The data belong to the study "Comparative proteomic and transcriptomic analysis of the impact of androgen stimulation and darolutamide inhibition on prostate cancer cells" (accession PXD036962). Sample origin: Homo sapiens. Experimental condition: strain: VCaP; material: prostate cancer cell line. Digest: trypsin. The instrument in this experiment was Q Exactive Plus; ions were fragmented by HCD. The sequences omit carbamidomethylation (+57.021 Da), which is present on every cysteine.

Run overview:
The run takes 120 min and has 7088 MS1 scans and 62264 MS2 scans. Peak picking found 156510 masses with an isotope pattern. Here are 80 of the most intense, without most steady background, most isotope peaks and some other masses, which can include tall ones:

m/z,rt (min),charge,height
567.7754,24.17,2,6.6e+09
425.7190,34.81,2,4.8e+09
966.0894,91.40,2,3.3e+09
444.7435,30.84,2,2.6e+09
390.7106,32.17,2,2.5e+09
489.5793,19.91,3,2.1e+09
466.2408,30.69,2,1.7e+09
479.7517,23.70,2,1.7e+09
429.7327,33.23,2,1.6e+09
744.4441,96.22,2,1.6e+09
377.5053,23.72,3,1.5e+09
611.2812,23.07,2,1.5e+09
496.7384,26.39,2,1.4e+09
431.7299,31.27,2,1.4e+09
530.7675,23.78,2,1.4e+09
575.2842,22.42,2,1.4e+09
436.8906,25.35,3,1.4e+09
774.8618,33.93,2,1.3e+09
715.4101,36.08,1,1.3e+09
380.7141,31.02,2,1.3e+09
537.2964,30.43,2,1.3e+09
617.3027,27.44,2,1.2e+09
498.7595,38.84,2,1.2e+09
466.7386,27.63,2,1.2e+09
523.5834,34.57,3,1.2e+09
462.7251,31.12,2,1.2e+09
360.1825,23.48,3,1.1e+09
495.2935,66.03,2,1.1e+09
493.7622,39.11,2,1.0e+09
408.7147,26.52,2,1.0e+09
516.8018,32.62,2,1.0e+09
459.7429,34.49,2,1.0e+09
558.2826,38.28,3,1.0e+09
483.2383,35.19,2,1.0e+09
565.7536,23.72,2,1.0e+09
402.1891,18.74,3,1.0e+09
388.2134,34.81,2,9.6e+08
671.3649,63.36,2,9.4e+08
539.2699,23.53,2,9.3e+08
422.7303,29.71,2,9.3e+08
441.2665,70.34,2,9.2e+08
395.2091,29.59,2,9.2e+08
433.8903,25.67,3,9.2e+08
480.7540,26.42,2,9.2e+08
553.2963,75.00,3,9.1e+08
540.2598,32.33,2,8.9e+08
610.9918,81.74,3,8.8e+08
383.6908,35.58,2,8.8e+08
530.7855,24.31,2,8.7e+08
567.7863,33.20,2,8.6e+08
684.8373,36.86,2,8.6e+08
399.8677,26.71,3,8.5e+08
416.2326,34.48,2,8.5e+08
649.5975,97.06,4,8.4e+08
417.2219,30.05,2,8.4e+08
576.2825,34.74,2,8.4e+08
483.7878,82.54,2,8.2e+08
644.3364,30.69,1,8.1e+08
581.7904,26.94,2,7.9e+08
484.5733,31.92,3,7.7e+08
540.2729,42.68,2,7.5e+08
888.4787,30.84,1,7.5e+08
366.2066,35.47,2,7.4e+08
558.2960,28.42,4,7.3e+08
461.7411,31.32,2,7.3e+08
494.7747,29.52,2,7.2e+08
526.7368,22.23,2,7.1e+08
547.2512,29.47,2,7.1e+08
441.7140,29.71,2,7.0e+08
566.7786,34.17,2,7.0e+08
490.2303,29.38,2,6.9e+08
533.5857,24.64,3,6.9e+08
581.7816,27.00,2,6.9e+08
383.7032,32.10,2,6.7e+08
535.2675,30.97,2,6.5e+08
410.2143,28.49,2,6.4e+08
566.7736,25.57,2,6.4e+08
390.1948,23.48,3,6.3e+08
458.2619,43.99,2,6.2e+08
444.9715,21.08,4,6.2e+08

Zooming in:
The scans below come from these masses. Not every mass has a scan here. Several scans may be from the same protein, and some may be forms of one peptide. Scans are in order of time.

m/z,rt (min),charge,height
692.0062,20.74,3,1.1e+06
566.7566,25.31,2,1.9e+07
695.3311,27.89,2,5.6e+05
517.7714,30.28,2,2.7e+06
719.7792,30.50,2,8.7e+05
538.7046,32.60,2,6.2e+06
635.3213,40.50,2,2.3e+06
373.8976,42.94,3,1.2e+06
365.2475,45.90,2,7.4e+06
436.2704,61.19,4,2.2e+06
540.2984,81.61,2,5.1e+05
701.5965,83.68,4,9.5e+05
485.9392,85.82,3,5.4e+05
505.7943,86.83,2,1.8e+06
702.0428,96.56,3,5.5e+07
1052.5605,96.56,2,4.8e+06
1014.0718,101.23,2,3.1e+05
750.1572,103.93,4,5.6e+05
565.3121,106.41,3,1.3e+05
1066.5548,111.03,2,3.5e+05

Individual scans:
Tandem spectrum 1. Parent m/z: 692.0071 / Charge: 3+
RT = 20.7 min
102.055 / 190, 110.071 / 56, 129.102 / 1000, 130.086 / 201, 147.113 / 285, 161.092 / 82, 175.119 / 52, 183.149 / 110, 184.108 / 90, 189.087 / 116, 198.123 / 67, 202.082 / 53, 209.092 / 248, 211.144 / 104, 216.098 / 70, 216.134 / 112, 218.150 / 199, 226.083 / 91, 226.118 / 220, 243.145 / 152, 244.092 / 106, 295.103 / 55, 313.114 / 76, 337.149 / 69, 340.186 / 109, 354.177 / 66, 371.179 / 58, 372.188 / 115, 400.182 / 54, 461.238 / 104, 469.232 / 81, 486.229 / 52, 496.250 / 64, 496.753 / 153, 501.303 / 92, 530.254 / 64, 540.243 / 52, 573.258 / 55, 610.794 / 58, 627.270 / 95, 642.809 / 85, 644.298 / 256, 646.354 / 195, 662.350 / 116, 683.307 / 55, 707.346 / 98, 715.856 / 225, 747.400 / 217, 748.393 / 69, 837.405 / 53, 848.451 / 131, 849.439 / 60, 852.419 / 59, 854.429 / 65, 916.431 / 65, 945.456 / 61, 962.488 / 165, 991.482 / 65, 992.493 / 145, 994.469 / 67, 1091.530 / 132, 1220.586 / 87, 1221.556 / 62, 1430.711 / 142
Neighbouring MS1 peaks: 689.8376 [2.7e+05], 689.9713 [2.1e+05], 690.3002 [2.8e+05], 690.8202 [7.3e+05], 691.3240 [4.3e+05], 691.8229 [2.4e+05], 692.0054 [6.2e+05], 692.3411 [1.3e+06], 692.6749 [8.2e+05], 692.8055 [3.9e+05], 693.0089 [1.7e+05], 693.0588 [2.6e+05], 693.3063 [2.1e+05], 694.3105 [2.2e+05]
Sequence: NKENSAPLEENTTGKNEAK, 0.99
From: Zinc finger protein 131 (ZNF131, P52739)
Fragment assignments:
- imm. E, 102.055
- y1-H2O, 129.102
- y1-NH3, 130.086
- y1, 147.113
- internal-PL-CO, 183.149
- internal-NS, 202.082
- internal-PL, 211.144
- internal-NT, 216.098
- y2, 218.150
- internal-EN-H2O, 226.083
- b2-NH3, 226.118
- b2, 243.145
- internal-EN, 244.092
- internal-PLE, 340.186
- b3-H2O, 354.177
- b7++, 371.179
- b3, 372.188
- y4, 461.238
- internal-PLEE, 469.232
- b4, 486.229
- b5, 573.258
- y11++, 610.794
- b6-NH3, 627.270
- b6, 644.298
- y6, 646.354
- y13-NH3++, 707.346
- y13++, 715.856
- y7, 747.400
- b8-NH3, 837.405
- y8, 848.451
- b8, 854.429
- y17++, 916.431
- y9-NH3, 945.456
- y9, 962.488
- y10, 1091.530
- y11, 1220.586
- y13, 1430.711

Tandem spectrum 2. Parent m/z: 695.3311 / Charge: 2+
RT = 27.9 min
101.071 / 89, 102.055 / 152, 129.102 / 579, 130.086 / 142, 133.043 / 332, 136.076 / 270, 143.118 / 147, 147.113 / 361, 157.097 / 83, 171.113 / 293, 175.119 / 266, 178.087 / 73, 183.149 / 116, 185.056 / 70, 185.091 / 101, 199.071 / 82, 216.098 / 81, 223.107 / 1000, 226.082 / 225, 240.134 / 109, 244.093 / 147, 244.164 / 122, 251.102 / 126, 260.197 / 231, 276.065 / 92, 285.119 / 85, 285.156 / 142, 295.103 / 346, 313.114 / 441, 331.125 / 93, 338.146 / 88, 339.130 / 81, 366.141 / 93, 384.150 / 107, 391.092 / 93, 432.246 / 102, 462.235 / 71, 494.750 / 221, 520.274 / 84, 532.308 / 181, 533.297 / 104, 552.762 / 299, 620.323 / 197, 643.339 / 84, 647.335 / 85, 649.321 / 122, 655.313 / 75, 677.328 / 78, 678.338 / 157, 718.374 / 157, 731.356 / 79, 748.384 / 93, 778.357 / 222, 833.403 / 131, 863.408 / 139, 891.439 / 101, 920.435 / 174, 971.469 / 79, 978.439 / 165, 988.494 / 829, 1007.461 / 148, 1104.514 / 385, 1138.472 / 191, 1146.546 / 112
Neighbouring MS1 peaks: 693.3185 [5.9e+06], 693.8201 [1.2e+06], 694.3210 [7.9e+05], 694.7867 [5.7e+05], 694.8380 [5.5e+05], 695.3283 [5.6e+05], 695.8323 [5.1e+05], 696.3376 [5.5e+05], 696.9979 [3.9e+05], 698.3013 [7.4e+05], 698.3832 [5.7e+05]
Sequence: ENSAPLEENTTGK, 0.99
From: Zinc finger protein 131 (ZNF131, P52739)
Fragment assignments:
- a1, 102.055
- y1-H2O, 129.102
- y1-NH3, 130.086
- y1, 147.113
- a2, 216.098
- b2-H2O, 226.082
- b2, 244.093
- b3-H2O, 313.114
- b3, 331.125
- b4-H2O, 384.150
- y9++, 494.750
- y5, 520.274
- y6, 649.321
- y7, 778.357
- y8, 891.439
- y9-NH3, 971.469
- y9, 988.494

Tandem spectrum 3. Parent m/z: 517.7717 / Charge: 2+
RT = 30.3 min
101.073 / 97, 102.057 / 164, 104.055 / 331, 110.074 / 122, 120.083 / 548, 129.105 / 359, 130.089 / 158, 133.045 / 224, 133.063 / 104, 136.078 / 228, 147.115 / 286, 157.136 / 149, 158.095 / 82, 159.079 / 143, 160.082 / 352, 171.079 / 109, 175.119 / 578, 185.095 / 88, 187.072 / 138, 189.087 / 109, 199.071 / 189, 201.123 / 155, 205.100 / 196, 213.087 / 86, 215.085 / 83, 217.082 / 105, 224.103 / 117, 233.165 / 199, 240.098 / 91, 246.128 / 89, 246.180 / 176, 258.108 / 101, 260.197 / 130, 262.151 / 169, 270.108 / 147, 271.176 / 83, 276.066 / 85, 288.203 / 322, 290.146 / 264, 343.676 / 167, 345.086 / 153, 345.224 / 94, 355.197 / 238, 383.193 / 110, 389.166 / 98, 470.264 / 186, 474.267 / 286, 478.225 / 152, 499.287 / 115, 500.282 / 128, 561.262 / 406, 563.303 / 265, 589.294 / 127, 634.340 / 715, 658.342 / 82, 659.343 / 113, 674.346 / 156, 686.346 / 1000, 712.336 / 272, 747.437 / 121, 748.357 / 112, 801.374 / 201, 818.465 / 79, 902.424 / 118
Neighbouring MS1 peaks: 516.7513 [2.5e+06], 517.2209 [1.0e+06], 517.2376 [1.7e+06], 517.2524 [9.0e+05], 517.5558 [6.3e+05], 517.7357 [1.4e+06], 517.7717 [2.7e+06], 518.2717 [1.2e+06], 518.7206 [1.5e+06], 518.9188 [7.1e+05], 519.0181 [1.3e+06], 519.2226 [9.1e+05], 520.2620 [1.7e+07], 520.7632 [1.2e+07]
Sequence: ESAIASTEVK, 0.99
From: Histone deacetylase 5 (HDAC5, Q9UQL6)
Fragment assignments:
- y1-NH3, 130.089
- y1, 147.115
- a2, 189.087
- b2-H2O, 199.071
- b2, 217.082
- y2, 246.180
- b3-H2O, 270.108
- b4-H2O, 383.193
- y5, 563.303
- y6, 634.340
- y7, 747.437
- y8, 818.465
Probably mixed in: MTDPDEVAR (2+, m/z 517.23): y1 175.119, y3 345.224, y4 474.267, y5 589.294, y6 686.346, y7 801.374, y8 902.424

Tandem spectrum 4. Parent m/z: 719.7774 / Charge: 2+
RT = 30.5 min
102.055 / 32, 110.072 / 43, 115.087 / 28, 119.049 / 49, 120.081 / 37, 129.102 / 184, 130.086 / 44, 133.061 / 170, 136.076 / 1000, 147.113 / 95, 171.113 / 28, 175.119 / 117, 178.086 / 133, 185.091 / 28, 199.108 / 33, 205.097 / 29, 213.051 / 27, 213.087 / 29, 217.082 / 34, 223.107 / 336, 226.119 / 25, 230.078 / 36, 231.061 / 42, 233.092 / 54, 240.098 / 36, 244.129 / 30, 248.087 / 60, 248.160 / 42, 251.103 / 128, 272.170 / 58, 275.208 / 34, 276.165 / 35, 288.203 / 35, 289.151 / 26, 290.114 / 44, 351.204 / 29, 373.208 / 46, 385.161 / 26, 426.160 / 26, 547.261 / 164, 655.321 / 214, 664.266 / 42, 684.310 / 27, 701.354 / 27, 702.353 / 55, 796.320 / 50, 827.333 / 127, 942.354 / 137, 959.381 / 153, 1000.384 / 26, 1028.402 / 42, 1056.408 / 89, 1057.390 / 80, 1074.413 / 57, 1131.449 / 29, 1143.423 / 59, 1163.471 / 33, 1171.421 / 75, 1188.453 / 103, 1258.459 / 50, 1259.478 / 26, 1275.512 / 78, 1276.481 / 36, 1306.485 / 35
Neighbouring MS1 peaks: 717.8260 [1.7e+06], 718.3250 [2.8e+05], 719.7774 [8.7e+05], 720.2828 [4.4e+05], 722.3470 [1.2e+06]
Sequence: SYNCCSGNFSSR, 0.90
From: Keratin-associated protein 13-1 (KRTAP13-1, Q8IUC0) (or a close relative), a common contaminant
Fragment assignments:
- imm. F, 120.081
- imm. Y, 136.076
- y1, 175.119
- a2, 223.107
- b2-H2O, 233.092
- b2, 251.103
- y9-H2O, 1056.408
- y9-NH3, 1057.390
- y9, 1074.413
- y10-NH3, 1171.421
- y10, 1188.453

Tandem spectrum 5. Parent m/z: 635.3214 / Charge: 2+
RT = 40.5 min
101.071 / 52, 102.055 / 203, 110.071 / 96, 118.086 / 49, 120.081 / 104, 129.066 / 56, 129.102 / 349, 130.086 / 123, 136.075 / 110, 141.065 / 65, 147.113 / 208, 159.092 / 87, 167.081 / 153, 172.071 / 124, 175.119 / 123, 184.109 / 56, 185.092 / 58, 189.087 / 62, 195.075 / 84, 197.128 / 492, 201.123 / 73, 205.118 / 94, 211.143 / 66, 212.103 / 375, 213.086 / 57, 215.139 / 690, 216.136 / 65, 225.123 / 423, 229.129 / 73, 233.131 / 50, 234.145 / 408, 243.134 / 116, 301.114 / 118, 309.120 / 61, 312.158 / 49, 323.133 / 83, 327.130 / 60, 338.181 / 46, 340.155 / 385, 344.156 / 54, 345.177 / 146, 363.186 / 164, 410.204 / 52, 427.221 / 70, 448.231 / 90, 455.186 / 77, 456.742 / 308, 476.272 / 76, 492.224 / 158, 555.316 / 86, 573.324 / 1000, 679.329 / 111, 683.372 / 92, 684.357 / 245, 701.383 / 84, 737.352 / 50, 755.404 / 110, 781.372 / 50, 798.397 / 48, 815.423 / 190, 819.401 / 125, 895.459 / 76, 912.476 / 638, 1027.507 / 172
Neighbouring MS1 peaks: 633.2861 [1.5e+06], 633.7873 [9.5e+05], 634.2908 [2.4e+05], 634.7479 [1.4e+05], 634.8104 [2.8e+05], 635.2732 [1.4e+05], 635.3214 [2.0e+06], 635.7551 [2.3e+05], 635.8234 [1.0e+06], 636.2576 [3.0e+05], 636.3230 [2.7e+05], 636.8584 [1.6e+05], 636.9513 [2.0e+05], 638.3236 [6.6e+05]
Sequence: ELDPNQPLESK, 0.99
From: E3 ubiquitin-protein ligase PDZRN3 (PDZRN3, Q9UPQ7)
Fragment assignments:
- imm. Q, 101.071
- a1, 102.055
- y1-H2O, 129.102
- y1-NH3, 130.086
- y1, 147.113
- internal-PN-CO, 184.109
- internal-DP-CO, 185.092
- internal-PL, 211.143
- internal-PN, 212.103
- internal-DP, 213.086
- a2, 215.139
- y2-H2O, 216.136
- b2-H2O, 225.123
- y2, 234.145
- b2, 243.134
- internal-DPN, 327.130
- y3-H2O, 345.177
- y3, 363.186
- internal-PLES, 427.221
- y8-NH3++, 448.231
- internal-DPNQ, 455.186
- y8++, 456.742
- y4, 476.272
- y5-H2O, 555.316
- y5, 573.324
- y6-H2O, 683.372
- y6-NH3, 684.357
- y6, 701.383
- y7-NH3, 798.397
- y7, 815.423
- y8-NH3, 895.459
- y8, 912.476
- y9, 1027.507

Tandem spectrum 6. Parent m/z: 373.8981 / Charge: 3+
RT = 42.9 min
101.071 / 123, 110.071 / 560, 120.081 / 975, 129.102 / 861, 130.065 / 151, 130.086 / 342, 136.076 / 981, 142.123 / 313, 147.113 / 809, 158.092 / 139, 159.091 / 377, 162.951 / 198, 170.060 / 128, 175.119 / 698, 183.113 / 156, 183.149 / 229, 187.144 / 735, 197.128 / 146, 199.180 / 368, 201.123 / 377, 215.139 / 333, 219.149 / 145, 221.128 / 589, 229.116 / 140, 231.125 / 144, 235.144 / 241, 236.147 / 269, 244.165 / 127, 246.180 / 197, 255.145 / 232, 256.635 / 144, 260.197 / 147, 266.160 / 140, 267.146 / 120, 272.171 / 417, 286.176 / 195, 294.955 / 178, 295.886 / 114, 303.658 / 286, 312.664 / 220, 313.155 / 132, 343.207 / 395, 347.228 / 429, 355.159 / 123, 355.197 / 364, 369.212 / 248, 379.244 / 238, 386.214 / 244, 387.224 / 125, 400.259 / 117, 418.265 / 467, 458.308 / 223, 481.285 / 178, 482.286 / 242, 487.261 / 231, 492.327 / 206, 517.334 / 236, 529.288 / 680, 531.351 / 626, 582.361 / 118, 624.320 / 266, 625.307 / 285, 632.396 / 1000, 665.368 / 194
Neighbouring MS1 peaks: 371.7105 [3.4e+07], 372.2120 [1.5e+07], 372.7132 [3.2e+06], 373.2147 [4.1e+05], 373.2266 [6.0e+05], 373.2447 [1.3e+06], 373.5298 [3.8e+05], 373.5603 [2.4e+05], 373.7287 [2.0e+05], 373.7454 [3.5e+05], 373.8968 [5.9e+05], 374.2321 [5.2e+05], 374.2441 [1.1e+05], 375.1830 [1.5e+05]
Sequence: KHILVWAPR, 0.99
From: Synaptic plasticity regulator PANTS (C22orf39, Q6P5X5)
Fragment assignments:
- imm. H, 110.071
- y1-NH3, 158.092
- imm. W, 159.091
- y1, 175.119
- y2-NH3, 255.145
- y4-NH3++, 256.635
- b2, 266.160
- y2, 272.171
- y3, 343.207
- b3, 379.244
- b4, 492.327
- y4, 529.288

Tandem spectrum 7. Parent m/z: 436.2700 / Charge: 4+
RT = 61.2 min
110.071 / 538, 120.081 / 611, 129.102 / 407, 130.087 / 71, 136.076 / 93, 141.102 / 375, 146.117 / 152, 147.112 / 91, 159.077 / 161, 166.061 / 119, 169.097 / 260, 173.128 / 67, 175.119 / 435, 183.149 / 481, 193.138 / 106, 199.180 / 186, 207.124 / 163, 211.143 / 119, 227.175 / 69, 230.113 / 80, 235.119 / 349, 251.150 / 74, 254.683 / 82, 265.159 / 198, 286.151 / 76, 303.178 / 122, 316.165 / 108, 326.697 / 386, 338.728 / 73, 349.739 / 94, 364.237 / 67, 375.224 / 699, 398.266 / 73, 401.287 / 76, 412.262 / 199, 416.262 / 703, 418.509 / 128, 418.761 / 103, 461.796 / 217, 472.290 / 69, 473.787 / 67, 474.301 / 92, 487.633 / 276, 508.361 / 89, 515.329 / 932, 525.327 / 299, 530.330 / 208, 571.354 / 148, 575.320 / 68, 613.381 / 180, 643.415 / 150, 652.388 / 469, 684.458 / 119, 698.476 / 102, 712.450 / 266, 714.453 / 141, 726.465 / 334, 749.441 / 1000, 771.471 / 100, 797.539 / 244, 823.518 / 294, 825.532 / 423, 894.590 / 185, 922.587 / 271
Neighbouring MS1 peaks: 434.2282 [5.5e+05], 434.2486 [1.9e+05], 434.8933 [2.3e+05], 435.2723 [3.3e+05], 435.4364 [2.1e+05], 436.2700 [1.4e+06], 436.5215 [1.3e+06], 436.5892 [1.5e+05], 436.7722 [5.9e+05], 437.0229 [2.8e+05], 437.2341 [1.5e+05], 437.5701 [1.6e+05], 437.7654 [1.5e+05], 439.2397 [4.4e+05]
Sequence: APILR(+28.03)PAFVPHVLQR, 0.80; or other, 0.20
From: RNA-binding protein 42 (RBM42, Q9BTD8), if the peptide is right
Fragment assignments:
- imm. H, 110.071
- imm. F, 120.081
- a2, 141.102
- b2, 169.097
- y1, 175.119
- internal-PI-CO, 183.149
- internal-IL-CO, 199.180
- internal-PH-CO, 207.124
- internal-PI, 211.143
- internal-IL, 227.175
- internal-PH, 235.119
- y2-NH3, 286.151
- y2, 303.178
- internal-PAF, 316.165
- y5++, 326.697
- b6++, 338.728
- y6++, 375.224
- y3, 416.262
- y14++++, 418.509
- y14++++ 13C, 418.761
- y12+++, 487.633
- internal-PILR(+28.03), 508.361
- y4, 515.329
- y13+++, 525.327
- y5, 652.388
- y6, 749.441

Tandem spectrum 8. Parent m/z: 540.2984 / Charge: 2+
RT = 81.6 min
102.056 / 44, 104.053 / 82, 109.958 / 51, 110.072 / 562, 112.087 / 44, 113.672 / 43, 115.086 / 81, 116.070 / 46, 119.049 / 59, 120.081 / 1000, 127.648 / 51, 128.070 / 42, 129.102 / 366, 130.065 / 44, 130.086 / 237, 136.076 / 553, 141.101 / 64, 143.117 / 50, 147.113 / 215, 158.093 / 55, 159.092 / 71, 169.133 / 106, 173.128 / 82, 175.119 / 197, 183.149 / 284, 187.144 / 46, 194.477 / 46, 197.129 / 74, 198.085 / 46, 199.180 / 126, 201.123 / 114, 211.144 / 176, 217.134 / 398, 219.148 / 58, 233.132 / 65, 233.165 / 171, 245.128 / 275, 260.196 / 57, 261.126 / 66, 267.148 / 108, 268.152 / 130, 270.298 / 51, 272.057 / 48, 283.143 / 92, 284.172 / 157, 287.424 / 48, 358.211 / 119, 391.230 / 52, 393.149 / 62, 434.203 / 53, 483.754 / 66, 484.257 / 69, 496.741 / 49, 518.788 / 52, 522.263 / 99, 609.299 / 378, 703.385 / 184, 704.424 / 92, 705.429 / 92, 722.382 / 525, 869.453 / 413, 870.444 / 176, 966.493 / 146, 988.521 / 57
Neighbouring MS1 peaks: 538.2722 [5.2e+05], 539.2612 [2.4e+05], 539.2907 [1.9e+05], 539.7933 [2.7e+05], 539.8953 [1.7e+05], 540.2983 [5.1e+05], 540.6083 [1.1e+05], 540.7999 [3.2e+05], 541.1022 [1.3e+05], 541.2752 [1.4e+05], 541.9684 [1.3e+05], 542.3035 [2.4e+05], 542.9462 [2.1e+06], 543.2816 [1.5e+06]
Sequence: LPFLSAFER, 0.99
From: E3 SUMO-protein ligase ZBED1 (ZBED1, O96006)
Fragment assignments:
- imm. E, 102.056
- imm. R-NH3, 112.087
- imm. F, 120.081
- y1-NH3, 158.093
- y1, 175.119
- a2, 183.149
- b2, 211.144
- b3, 358.211
- y3-NH3, 434.203
- y8++, 483.754
- y8++ 13C, 484.257
- y4, 522.263
- y5, 609.299
- y6, 722.382
- y7, 869.453
- y8, 966.493

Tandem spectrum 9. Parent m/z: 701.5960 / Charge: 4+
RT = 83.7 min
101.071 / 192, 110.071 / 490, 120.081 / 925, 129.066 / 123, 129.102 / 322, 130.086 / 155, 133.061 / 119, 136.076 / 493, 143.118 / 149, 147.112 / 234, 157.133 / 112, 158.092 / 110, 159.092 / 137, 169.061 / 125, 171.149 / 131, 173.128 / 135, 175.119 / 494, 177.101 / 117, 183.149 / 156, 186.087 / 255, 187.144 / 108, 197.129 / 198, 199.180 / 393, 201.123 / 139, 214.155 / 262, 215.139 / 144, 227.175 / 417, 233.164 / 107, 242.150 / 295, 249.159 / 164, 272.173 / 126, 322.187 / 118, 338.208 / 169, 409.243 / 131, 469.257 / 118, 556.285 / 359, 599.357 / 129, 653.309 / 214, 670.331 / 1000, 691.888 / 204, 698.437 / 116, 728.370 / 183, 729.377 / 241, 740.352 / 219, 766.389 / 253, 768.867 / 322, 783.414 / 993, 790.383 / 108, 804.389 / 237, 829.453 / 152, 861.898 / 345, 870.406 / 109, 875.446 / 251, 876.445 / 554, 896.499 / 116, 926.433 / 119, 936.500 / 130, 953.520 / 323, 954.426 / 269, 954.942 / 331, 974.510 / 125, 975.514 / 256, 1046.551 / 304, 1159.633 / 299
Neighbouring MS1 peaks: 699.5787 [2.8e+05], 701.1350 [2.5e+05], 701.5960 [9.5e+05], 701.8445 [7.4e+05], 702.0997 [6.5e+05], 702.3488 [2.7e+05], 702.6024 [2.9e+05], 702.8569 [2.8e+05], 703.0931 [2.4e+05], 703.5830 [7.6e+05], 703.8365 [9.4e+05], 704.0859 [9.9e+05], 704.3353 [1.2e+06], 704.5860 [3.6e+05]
Sequence: LLLQHAMEHGSFDGADQGLLNSFFR, 0.99
From: Glycogenin-2 (GYG2, O15488)
Fragment assignments:
- imm. Q, 101.071
- imm. H, 110.071
- imm. F, 120.081
- internal-GA, 129.066
- y1-NH3, 158.092
- y1, 175.119
- internal-QG, 186.087
- a2, 199.180
- internal-LQ-CO, 214.155
- b2, 227.175
- internal-LQ, 242.150
- y2, 322.187
- y3, 469.257
- y4, 556.285
- y5-NH3, 653.309
- y5, 670.331
- b13++, 740.352
- y6-NH3, 766.389
- b14++, 768.867
- y6, 783.414
- b15++, 804.389
- b16++, 861.898
- y7, 896.499
- b8, 936.500
- y8, 953.520

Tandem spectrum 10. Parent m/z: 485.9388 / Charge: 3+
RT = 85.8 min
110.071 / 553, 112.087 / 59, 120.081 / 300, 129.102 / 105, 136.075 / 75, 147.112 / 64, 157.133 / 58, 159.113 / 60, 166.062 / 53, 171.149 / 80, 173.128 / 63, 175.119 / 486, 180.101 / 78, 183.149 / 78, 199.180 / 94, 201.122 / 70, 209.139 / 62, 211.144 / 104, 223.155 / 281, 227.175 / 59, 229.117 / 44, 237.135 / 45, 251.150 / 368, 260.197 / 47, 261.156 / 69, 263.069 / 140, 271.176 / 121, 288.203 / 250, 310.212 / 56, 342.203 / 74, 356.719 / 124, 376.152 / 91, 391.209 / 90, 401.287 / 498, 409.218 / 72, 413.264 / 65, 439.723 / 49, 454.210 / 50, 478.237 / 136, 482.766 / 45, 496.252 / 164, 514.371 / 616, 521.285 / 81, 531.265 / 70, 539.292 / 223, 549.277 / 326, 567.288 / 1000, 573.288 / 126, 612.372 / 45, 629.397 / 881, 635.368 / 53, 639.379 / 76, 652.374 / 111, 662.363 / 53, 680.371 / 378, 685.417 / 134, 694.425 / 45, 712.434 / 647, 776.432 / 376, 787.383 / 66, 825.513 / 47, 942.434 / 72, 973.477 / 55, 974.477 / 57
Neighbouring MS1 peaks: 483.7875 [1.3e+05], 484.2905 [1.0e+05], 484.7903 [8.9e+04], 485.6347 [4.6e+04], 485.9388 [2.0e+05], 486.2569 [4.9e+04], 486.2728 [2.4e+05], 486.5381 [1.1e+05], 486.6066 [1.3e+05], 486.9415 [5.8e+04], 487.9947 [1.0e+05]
Sequence: HIGTSAIM(+15.99)DLLLR, 0.80; or HIGTSALM(+15.99)DLLLR, 0.20
From: Serine/threonine-protein phosphatase 6 regulatory subunit 3 (PPP6R3, Q5H9R7) (or a close relative)
Fragment assignments for the leading candidate:
- imm. H, 110.071
- imm. R-NH3, 112.087
- y1, 175.119
- internal-LL-CO, 199.180
- internal-DL-CO, 201.122
- a2, 223.155
- internal-LL, 227.175
- internal-DL, 229.117
- b2, 251.150
- internal-M(+15.99)D, 263.069
- y2-NH3, 271.176
- y2, 288.203
- internal-DLL, 342.203
- internal-IM(+15.99)D, 376.152
- b4-H2O, 391.209
- y3, 401.287
- b4, 409.218
- b5-H2O, 478.237
- b5, 496.252
- y4, 514.371
- a6, 539.292
- b6-H2O, 549.277
- b6, 567.288
- y5-NH3, 612.372
- y5, 629.397
- a7, 652.374
- b7-H2O, 662.363
- b7, 680.371
- y6-CH4SO, 712.434
- y6, 776.432
- y7-CH4SO, 825.513
- b9, 942.434

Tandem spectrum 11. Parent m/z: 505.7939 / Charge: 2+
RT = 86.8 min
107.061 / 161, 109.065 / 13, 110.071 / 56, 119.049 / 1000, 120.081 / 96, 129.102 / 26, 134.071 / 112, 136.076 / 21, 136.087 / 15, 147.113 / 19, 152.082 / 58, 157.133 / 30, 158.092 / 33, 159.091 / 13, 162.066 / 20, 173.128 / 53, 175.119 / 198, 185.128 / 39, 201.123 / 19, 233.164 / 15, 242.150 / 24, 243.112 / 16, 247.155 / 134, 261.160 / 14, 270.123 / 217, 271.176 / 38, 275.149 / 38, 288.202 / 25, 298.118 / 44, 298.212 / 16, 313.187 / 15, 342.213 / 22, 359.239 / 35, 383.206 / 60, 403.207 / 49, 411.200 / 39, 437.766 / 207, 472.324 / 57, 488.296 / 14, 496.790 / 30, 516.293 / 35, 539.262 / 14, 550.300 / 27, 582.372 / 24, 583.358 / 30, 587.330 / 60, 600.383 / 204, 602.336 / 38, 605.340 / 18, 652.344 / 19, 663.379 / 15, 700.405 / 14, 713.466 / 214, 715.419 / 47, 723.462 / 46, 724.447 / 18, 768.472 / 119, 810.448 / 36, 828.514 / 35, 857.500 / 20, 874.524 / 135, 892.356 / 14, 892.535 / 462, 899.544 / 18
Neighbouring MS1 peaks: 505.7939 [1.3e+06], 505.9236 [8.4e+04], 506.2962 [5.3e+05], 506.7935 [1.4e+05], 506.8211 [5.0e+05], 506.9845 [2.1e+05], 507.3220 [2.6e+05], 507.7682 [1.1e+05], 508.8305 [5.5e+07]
Sequence: (-17.03)-QWIALLQR, 0.90
From: E3 ubiquitin-protein ligase RNF130 (RNF130, Q86XS8)
Fragment assignments:
- y1-NH3, 158.092
- imm. W, 159.091
- y1, 175.119
- a2, 270.123
- b2, 298.118
- internal-IAL, 298.212
- a3, 383.206
- b3, 411.200
- precursor-H2O++, 496.790
- y5-NH3, 583.358
- y5, 600.383
- y6, 713.466
- y7, 899.544

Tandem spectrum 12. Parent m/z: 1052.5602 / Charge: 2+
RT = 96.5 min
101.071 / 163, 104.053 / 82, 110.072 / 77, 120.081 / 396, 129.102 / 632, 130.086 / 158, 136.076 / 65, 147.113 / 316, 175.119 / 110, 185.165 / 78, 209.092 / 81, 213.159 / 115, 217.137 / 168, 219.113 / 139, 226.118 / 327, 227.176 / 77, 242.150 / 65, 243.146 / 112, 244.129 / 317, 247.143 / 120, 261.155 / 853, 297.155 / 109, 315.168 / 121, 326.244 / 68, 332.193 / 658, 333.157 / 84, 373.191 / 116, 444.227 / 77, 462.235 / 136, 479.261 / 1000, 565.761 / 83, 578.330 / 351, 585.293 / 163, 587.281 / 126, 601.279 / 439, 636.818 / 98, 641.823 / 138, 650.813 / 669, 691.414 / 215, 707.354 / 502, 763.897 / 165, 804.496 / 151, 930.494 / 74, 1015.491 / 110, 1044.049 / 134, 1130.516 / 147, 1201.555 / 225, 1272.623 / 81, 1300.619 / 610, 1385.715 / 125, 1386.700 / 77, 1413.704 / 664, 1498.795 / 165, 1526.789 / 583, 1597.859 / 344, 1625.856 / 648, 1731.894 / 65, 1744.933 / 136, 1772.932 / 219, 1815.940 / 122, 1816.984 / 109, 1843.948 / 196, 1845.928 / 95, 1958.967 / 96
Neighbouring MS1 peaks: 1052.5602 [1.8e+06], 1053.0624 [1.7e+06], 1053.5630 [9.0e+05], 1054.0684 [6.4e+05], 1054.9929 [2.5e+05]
Sequence: MLQEDELRDAVLLVFANK, 0.99
From: ADP-ribosylation factor 5 (ARF5, P84085)
Fragment assignments:
- imm. Q, 101.071
- imm. M, 104.053
- imm. F, 120.081
- y1-H2O, 129.102
- y1-NH3, 130.086
- y1, 147.113
- internal-VL-CO, 185.165
- internal-VL, 213.159
- a2, 217.137
- internal-FA, 219.113
- internal-LL, 227.176
- internal-LQ, 242.150
- y2-H2O, 243.146
- y2-NH3, 244.129
- internal-VF, 247.143
- y2, 261.155
- y3-NH3, 315.168
- internal-VLL, 326.244
- y3, 332.193
- internal-FAN, 333.157
- b3, 373.191
- y4-NH3, 462.235
- y4, 479.261
- b9++, 565.761
- y5, 578.330
- b10++, 601.279
- b11++, 650.813
- y6, 691.414
- b12++, 707.354
- b13++, 763.897
- y7, 804.496
- y16++, 930.494
- b8, 1015.491
- precursor-NH3++, 1044.049
- b9, 1130.516
- b10, 1201.555
- a11, 1272.623
- b11, 1300.619
- a12, 1385.715
- b12, 1413.704
- a13, 1498.795
- b13, 1526.789
- a14, 1597.859
- b14, 1625.856
- a15, 1744.933
- b15, 1772.932
- b16, 1843.948

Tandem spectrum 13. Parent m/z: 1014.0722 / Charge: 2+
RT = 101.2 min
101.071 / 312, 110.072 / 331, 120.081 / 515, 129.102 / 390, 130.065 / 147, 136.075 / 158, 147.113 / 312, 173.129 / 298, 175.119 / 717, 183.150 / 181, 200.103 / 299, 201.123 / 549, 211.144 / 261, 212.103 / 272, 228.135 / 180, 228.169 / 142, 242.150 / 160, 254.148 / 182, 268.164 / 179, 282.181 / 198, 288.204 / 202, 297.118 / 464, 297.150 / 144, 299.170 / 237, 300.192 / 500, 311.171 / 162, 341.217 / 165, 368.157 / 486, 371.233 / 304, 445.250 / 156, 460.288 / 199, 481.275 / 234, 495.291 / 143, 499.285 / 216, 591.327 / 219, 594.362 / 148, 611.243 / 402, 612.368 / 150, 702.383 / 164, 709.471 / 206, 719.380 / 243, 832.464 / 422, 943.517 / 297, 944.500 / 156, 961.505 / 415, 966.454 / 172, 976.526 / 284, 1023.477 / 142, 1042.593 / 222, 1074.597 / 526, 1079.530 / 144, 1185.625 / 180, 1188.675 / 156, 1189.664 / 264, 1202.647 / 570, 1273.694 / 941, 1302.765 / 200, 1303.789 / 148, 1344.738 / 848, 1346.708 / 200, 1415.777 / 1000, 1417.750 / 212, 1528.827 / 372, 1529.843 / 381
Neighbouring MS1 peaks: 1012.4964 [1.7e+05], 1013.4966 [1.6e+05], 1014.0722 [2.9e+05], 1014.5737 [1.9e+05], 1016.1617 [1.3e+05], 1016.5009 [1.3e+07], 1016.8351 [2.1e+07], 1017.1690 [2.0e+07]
Sequence: SLVAQLAAAQLELQMTALR, 0.99
From: E3 ubiquitin-protein ligase PDZRN3 (PDZRN3, Q9UPQ7)
Fragment assignments:
- imm. Q, 101.071
- a2, 173.129
- y1, 175.119
- internal-AQ, 200.103
- b2, 201.123
- internal-QL, 242.150
- b3-H2O, 282.181
- y2, 288.204
- internal-VAQ, 299.170
- b3, 300.192
- b4, 371.233
- y4, 460.288
- b5-H2O, 481.275
- b5, 499.285
- y5, 591.327
- b6-H2O, 594.362
- b6, 612.368
- y6, 719.380
- y7, 832.464
- y8-H2O, 943.517
- y8-NH3, 944.500
- y8, 961.505
- y9, 1074.597
- y10-NH3, 1185.625
- y10, 1202.647
- y11, 1273.694
- y12, 1344.738
- y13, 1415.777
- y14, 1528.827

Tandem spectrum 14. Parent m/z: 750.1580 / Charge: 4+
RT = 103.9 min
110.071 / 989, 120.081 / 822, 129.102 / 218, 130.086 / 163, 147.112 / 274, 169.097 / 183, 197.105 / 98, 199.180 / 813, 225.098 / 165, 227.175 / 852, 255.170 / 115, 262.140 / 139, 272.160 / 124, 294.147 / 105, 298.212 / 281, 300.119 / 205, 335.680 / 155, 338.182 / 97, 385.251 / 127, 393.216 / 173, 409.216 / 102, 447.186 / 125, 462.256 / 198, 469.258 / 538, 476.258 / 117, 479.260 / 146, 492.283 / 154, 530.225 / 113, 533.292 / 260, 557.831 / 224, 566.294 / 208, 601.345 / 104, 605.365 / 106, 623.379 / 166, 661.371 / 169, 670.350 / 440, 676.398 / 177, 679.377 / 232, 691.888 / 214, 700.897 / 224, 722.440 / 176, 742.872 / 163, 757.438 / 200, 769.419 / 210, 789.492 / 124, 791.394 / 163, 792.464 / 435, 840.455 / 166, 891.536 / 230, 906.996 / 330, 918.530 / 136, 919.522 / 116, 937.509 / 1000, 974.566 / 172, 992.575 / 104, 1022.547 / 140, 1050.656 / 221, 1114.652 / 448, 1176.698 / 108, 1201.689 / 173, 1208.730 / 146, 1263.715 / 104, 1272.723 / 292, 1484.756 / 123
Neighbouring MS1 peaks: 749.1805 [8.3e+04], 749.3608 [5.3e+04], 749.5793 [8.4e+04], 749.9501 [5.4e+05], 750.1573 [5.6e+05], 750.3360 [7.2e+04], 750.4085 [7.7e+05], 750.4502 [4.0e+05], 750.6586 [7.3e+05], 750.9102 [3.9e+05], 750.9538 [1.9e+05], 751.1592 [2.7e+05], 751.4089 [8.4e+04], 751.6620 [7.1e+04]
Sequence: unknown

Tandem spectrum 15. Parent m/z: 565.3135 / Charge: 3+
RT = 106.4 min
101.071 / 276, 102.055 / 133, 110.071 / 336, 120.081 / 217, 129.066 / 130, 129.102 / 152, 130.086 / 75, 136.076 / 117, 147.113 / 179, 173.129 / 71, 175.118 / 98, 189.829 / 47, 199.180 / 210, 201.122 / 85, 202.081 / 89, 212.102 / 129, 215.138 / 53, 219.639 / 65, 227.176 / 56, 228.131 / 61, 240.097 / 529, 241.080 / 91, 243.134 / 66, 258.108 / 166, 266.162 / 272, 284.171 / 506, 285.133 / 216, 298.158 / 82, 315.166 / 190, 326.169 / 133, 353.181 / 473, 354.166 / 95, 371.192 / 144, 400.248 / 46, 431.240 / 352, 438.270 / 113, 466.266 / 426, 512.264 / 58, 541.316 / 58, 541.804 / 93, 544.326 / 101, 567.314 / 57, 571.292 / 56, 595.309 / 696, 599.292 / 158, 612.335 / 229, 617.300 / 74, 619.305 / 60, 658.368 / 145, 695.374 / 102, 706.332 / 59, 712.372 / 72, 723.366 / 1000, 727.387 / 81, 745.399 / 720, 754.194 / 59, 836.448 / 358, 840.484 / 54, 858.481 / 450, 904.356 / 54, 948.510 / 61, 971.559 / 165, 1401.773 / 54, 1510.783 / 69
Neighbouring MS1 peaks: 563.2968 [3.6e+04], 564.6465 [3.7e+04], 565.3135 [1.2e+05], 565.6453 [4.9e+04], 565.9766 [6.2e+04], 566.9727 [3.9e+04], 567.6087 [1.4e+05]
Sequence: no confident match

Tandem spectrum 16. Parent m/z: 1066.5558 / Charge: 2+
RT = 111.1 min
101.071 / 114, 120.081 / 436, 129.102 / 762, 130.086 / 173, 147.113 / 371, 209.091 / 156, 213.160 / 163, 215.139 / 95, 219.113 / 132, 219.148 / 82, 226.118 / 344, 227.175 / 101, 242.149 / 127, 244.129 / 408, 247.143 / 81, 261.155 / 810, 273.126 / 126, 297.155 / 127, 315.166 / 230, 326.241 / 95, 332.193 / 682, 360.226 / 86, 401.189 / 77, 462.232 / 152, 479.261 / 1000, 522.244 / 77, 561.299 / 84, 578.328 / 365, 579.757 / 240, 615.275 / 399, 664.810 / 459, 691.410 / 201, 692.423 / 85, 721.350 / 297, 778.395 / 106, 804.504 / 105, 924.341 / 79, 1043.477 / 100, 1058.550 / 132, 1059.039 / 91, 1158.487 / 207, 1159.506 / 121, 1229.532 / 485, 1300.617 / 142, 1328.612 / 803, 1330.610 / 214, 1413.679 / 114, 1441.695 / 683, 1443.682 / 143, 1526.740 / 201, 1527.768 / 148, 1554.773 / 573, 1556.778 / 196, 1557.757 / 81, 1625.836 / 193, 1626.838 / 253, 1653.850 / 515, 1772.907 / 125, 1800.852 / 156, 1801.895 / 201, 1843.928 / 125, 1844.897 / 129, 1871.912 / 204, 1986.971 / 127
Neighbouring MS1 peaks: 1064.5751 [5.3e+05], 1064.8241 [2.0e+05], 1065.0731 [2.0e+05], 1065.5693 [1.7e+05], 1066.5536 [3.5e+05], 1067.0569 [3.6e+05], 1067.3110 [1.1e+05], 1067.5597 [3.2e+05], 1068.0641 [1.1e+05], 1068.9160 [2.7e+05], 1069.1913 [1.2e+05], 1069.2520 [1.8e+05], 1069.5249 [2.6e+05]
Relative to scan 12, this peptide measures about 27.99 Da heavier. The peaks in common include that scan's y1, y2, y3, y4, y5, y6 and y7. Shifted by that mass, divided by the ion's charge: scan 12's b3 to 401.189, b8 to 1043.477, b9++ to 579.757, b10 to 1229.532, b10++ to 615.275.
Sequence: (+27.99)-MLQEDELRDAVLLVFANK, 0.55; or other, 0.45
From: ADP-ribosylation factor 5 (ARF5, P84085), if the peptide is right
Fragment assignments:
- imm. Q, 101.071
- imm. F, 120.081
- y1-H2O, 129.102
- y1-NH3, 130.086
- y1, 147.113
- internal-VL, 213.160
- internal-FA, 219.113
- internal-VF-CO, 219.148
- internal-LL, 227.175
- internal-LQ, 242.149
- y2-NH3, 244.129
- internal-VF, 247.143
- y2, 261.155
- b2, 273.126
- y3-NH3, 315.166
- internal-VLL, 326.241
- y3, 332.193
- internal-LVF, 360.226
- b3, 401.189
- y4-NH3, 462.232
- y4, 479.261
- y5-NH3, 561.299
- y5, 578.328
- b9++, 579.757
- b10++, 615.275
- b11++, 664.810
- y6, 691.410
- b12++, 721.350
- y7, 804.504
- b8, 1043.477
- b10, 1229.532
- a11, 1300.617
- b11, 1328.612
- b12, 1441.695
- b13, 1554.773
- b14, 1653.850

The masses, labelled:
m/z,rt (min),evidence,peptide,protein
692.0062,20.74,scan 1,NKENSAPLEENTTGKNEAK,ZNF131
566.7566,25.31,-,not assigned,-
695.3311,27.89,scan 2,ENSAPLEENTTGK,ZNF131
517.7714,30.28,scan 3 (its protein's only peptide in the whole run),ESAIASTEVK,HDAC5 (rests on one peptide)
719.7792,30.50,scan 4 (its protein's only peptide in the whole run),SYNCCSGNFSSR,"KRTAP13-1 (or a close relative), a contaminant (rests on one peptide)"
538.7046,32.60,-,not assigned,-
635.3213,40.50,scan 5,ELDPNQPLESK,PDZRN3
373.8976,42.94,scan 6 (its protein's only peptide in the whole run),KHILVWAPR,C22orf39 (rests on one peptide)
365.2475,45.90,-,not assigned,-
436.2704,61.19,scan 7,APILR(+28.03)PAFVPHVLQR (uncertain),"RBM42, if the peptide is right"
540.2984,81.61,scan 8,LPFLSAFER,ZBED1
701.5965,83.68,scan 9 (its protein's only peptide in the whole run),LLLQHAMEHGSFDGADQGLLNSFFR,GYG2 (rests on one peptide)
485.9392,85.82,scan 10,HIGTSAIM(+15.99)DLLLR (I or L uncertain),PPP6R3 (or a close relative)
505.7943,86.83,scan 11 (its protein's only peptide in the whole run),(-17.03)-QWIALLQR,RNF130 (rests on one peptide)
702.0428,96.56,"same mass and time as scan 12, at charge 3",MLQEDELRDAVLLVFANK,ARF5
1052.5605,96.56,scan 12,MLQEDELRDAVLLVFANK,ARF5
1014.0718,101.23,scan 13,SLVAQLAAAQLELQMTALR,PDZRN3
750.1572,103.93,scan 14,not assigned,-
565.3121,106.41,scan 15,not assigned,-
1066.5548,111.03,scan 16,(+27.99)-MLQEDELRDAVLLVFANK (uncertain),"ARF5, if the peptide is right"

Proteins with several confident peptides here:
- Scans 1 and 2: 2 peptides of Zinc finger protein 131 (ZNF131, P52739). These scans cover residues 125-143 of its 623 residues.
- Scans 5 and 13: 2 peptides of E3 ubiquitin-protein ligase PDZRN3 (PDZRN3, Q9UPQ7). These scans cover residues 197-215 and 828-838 of its 1066 residues.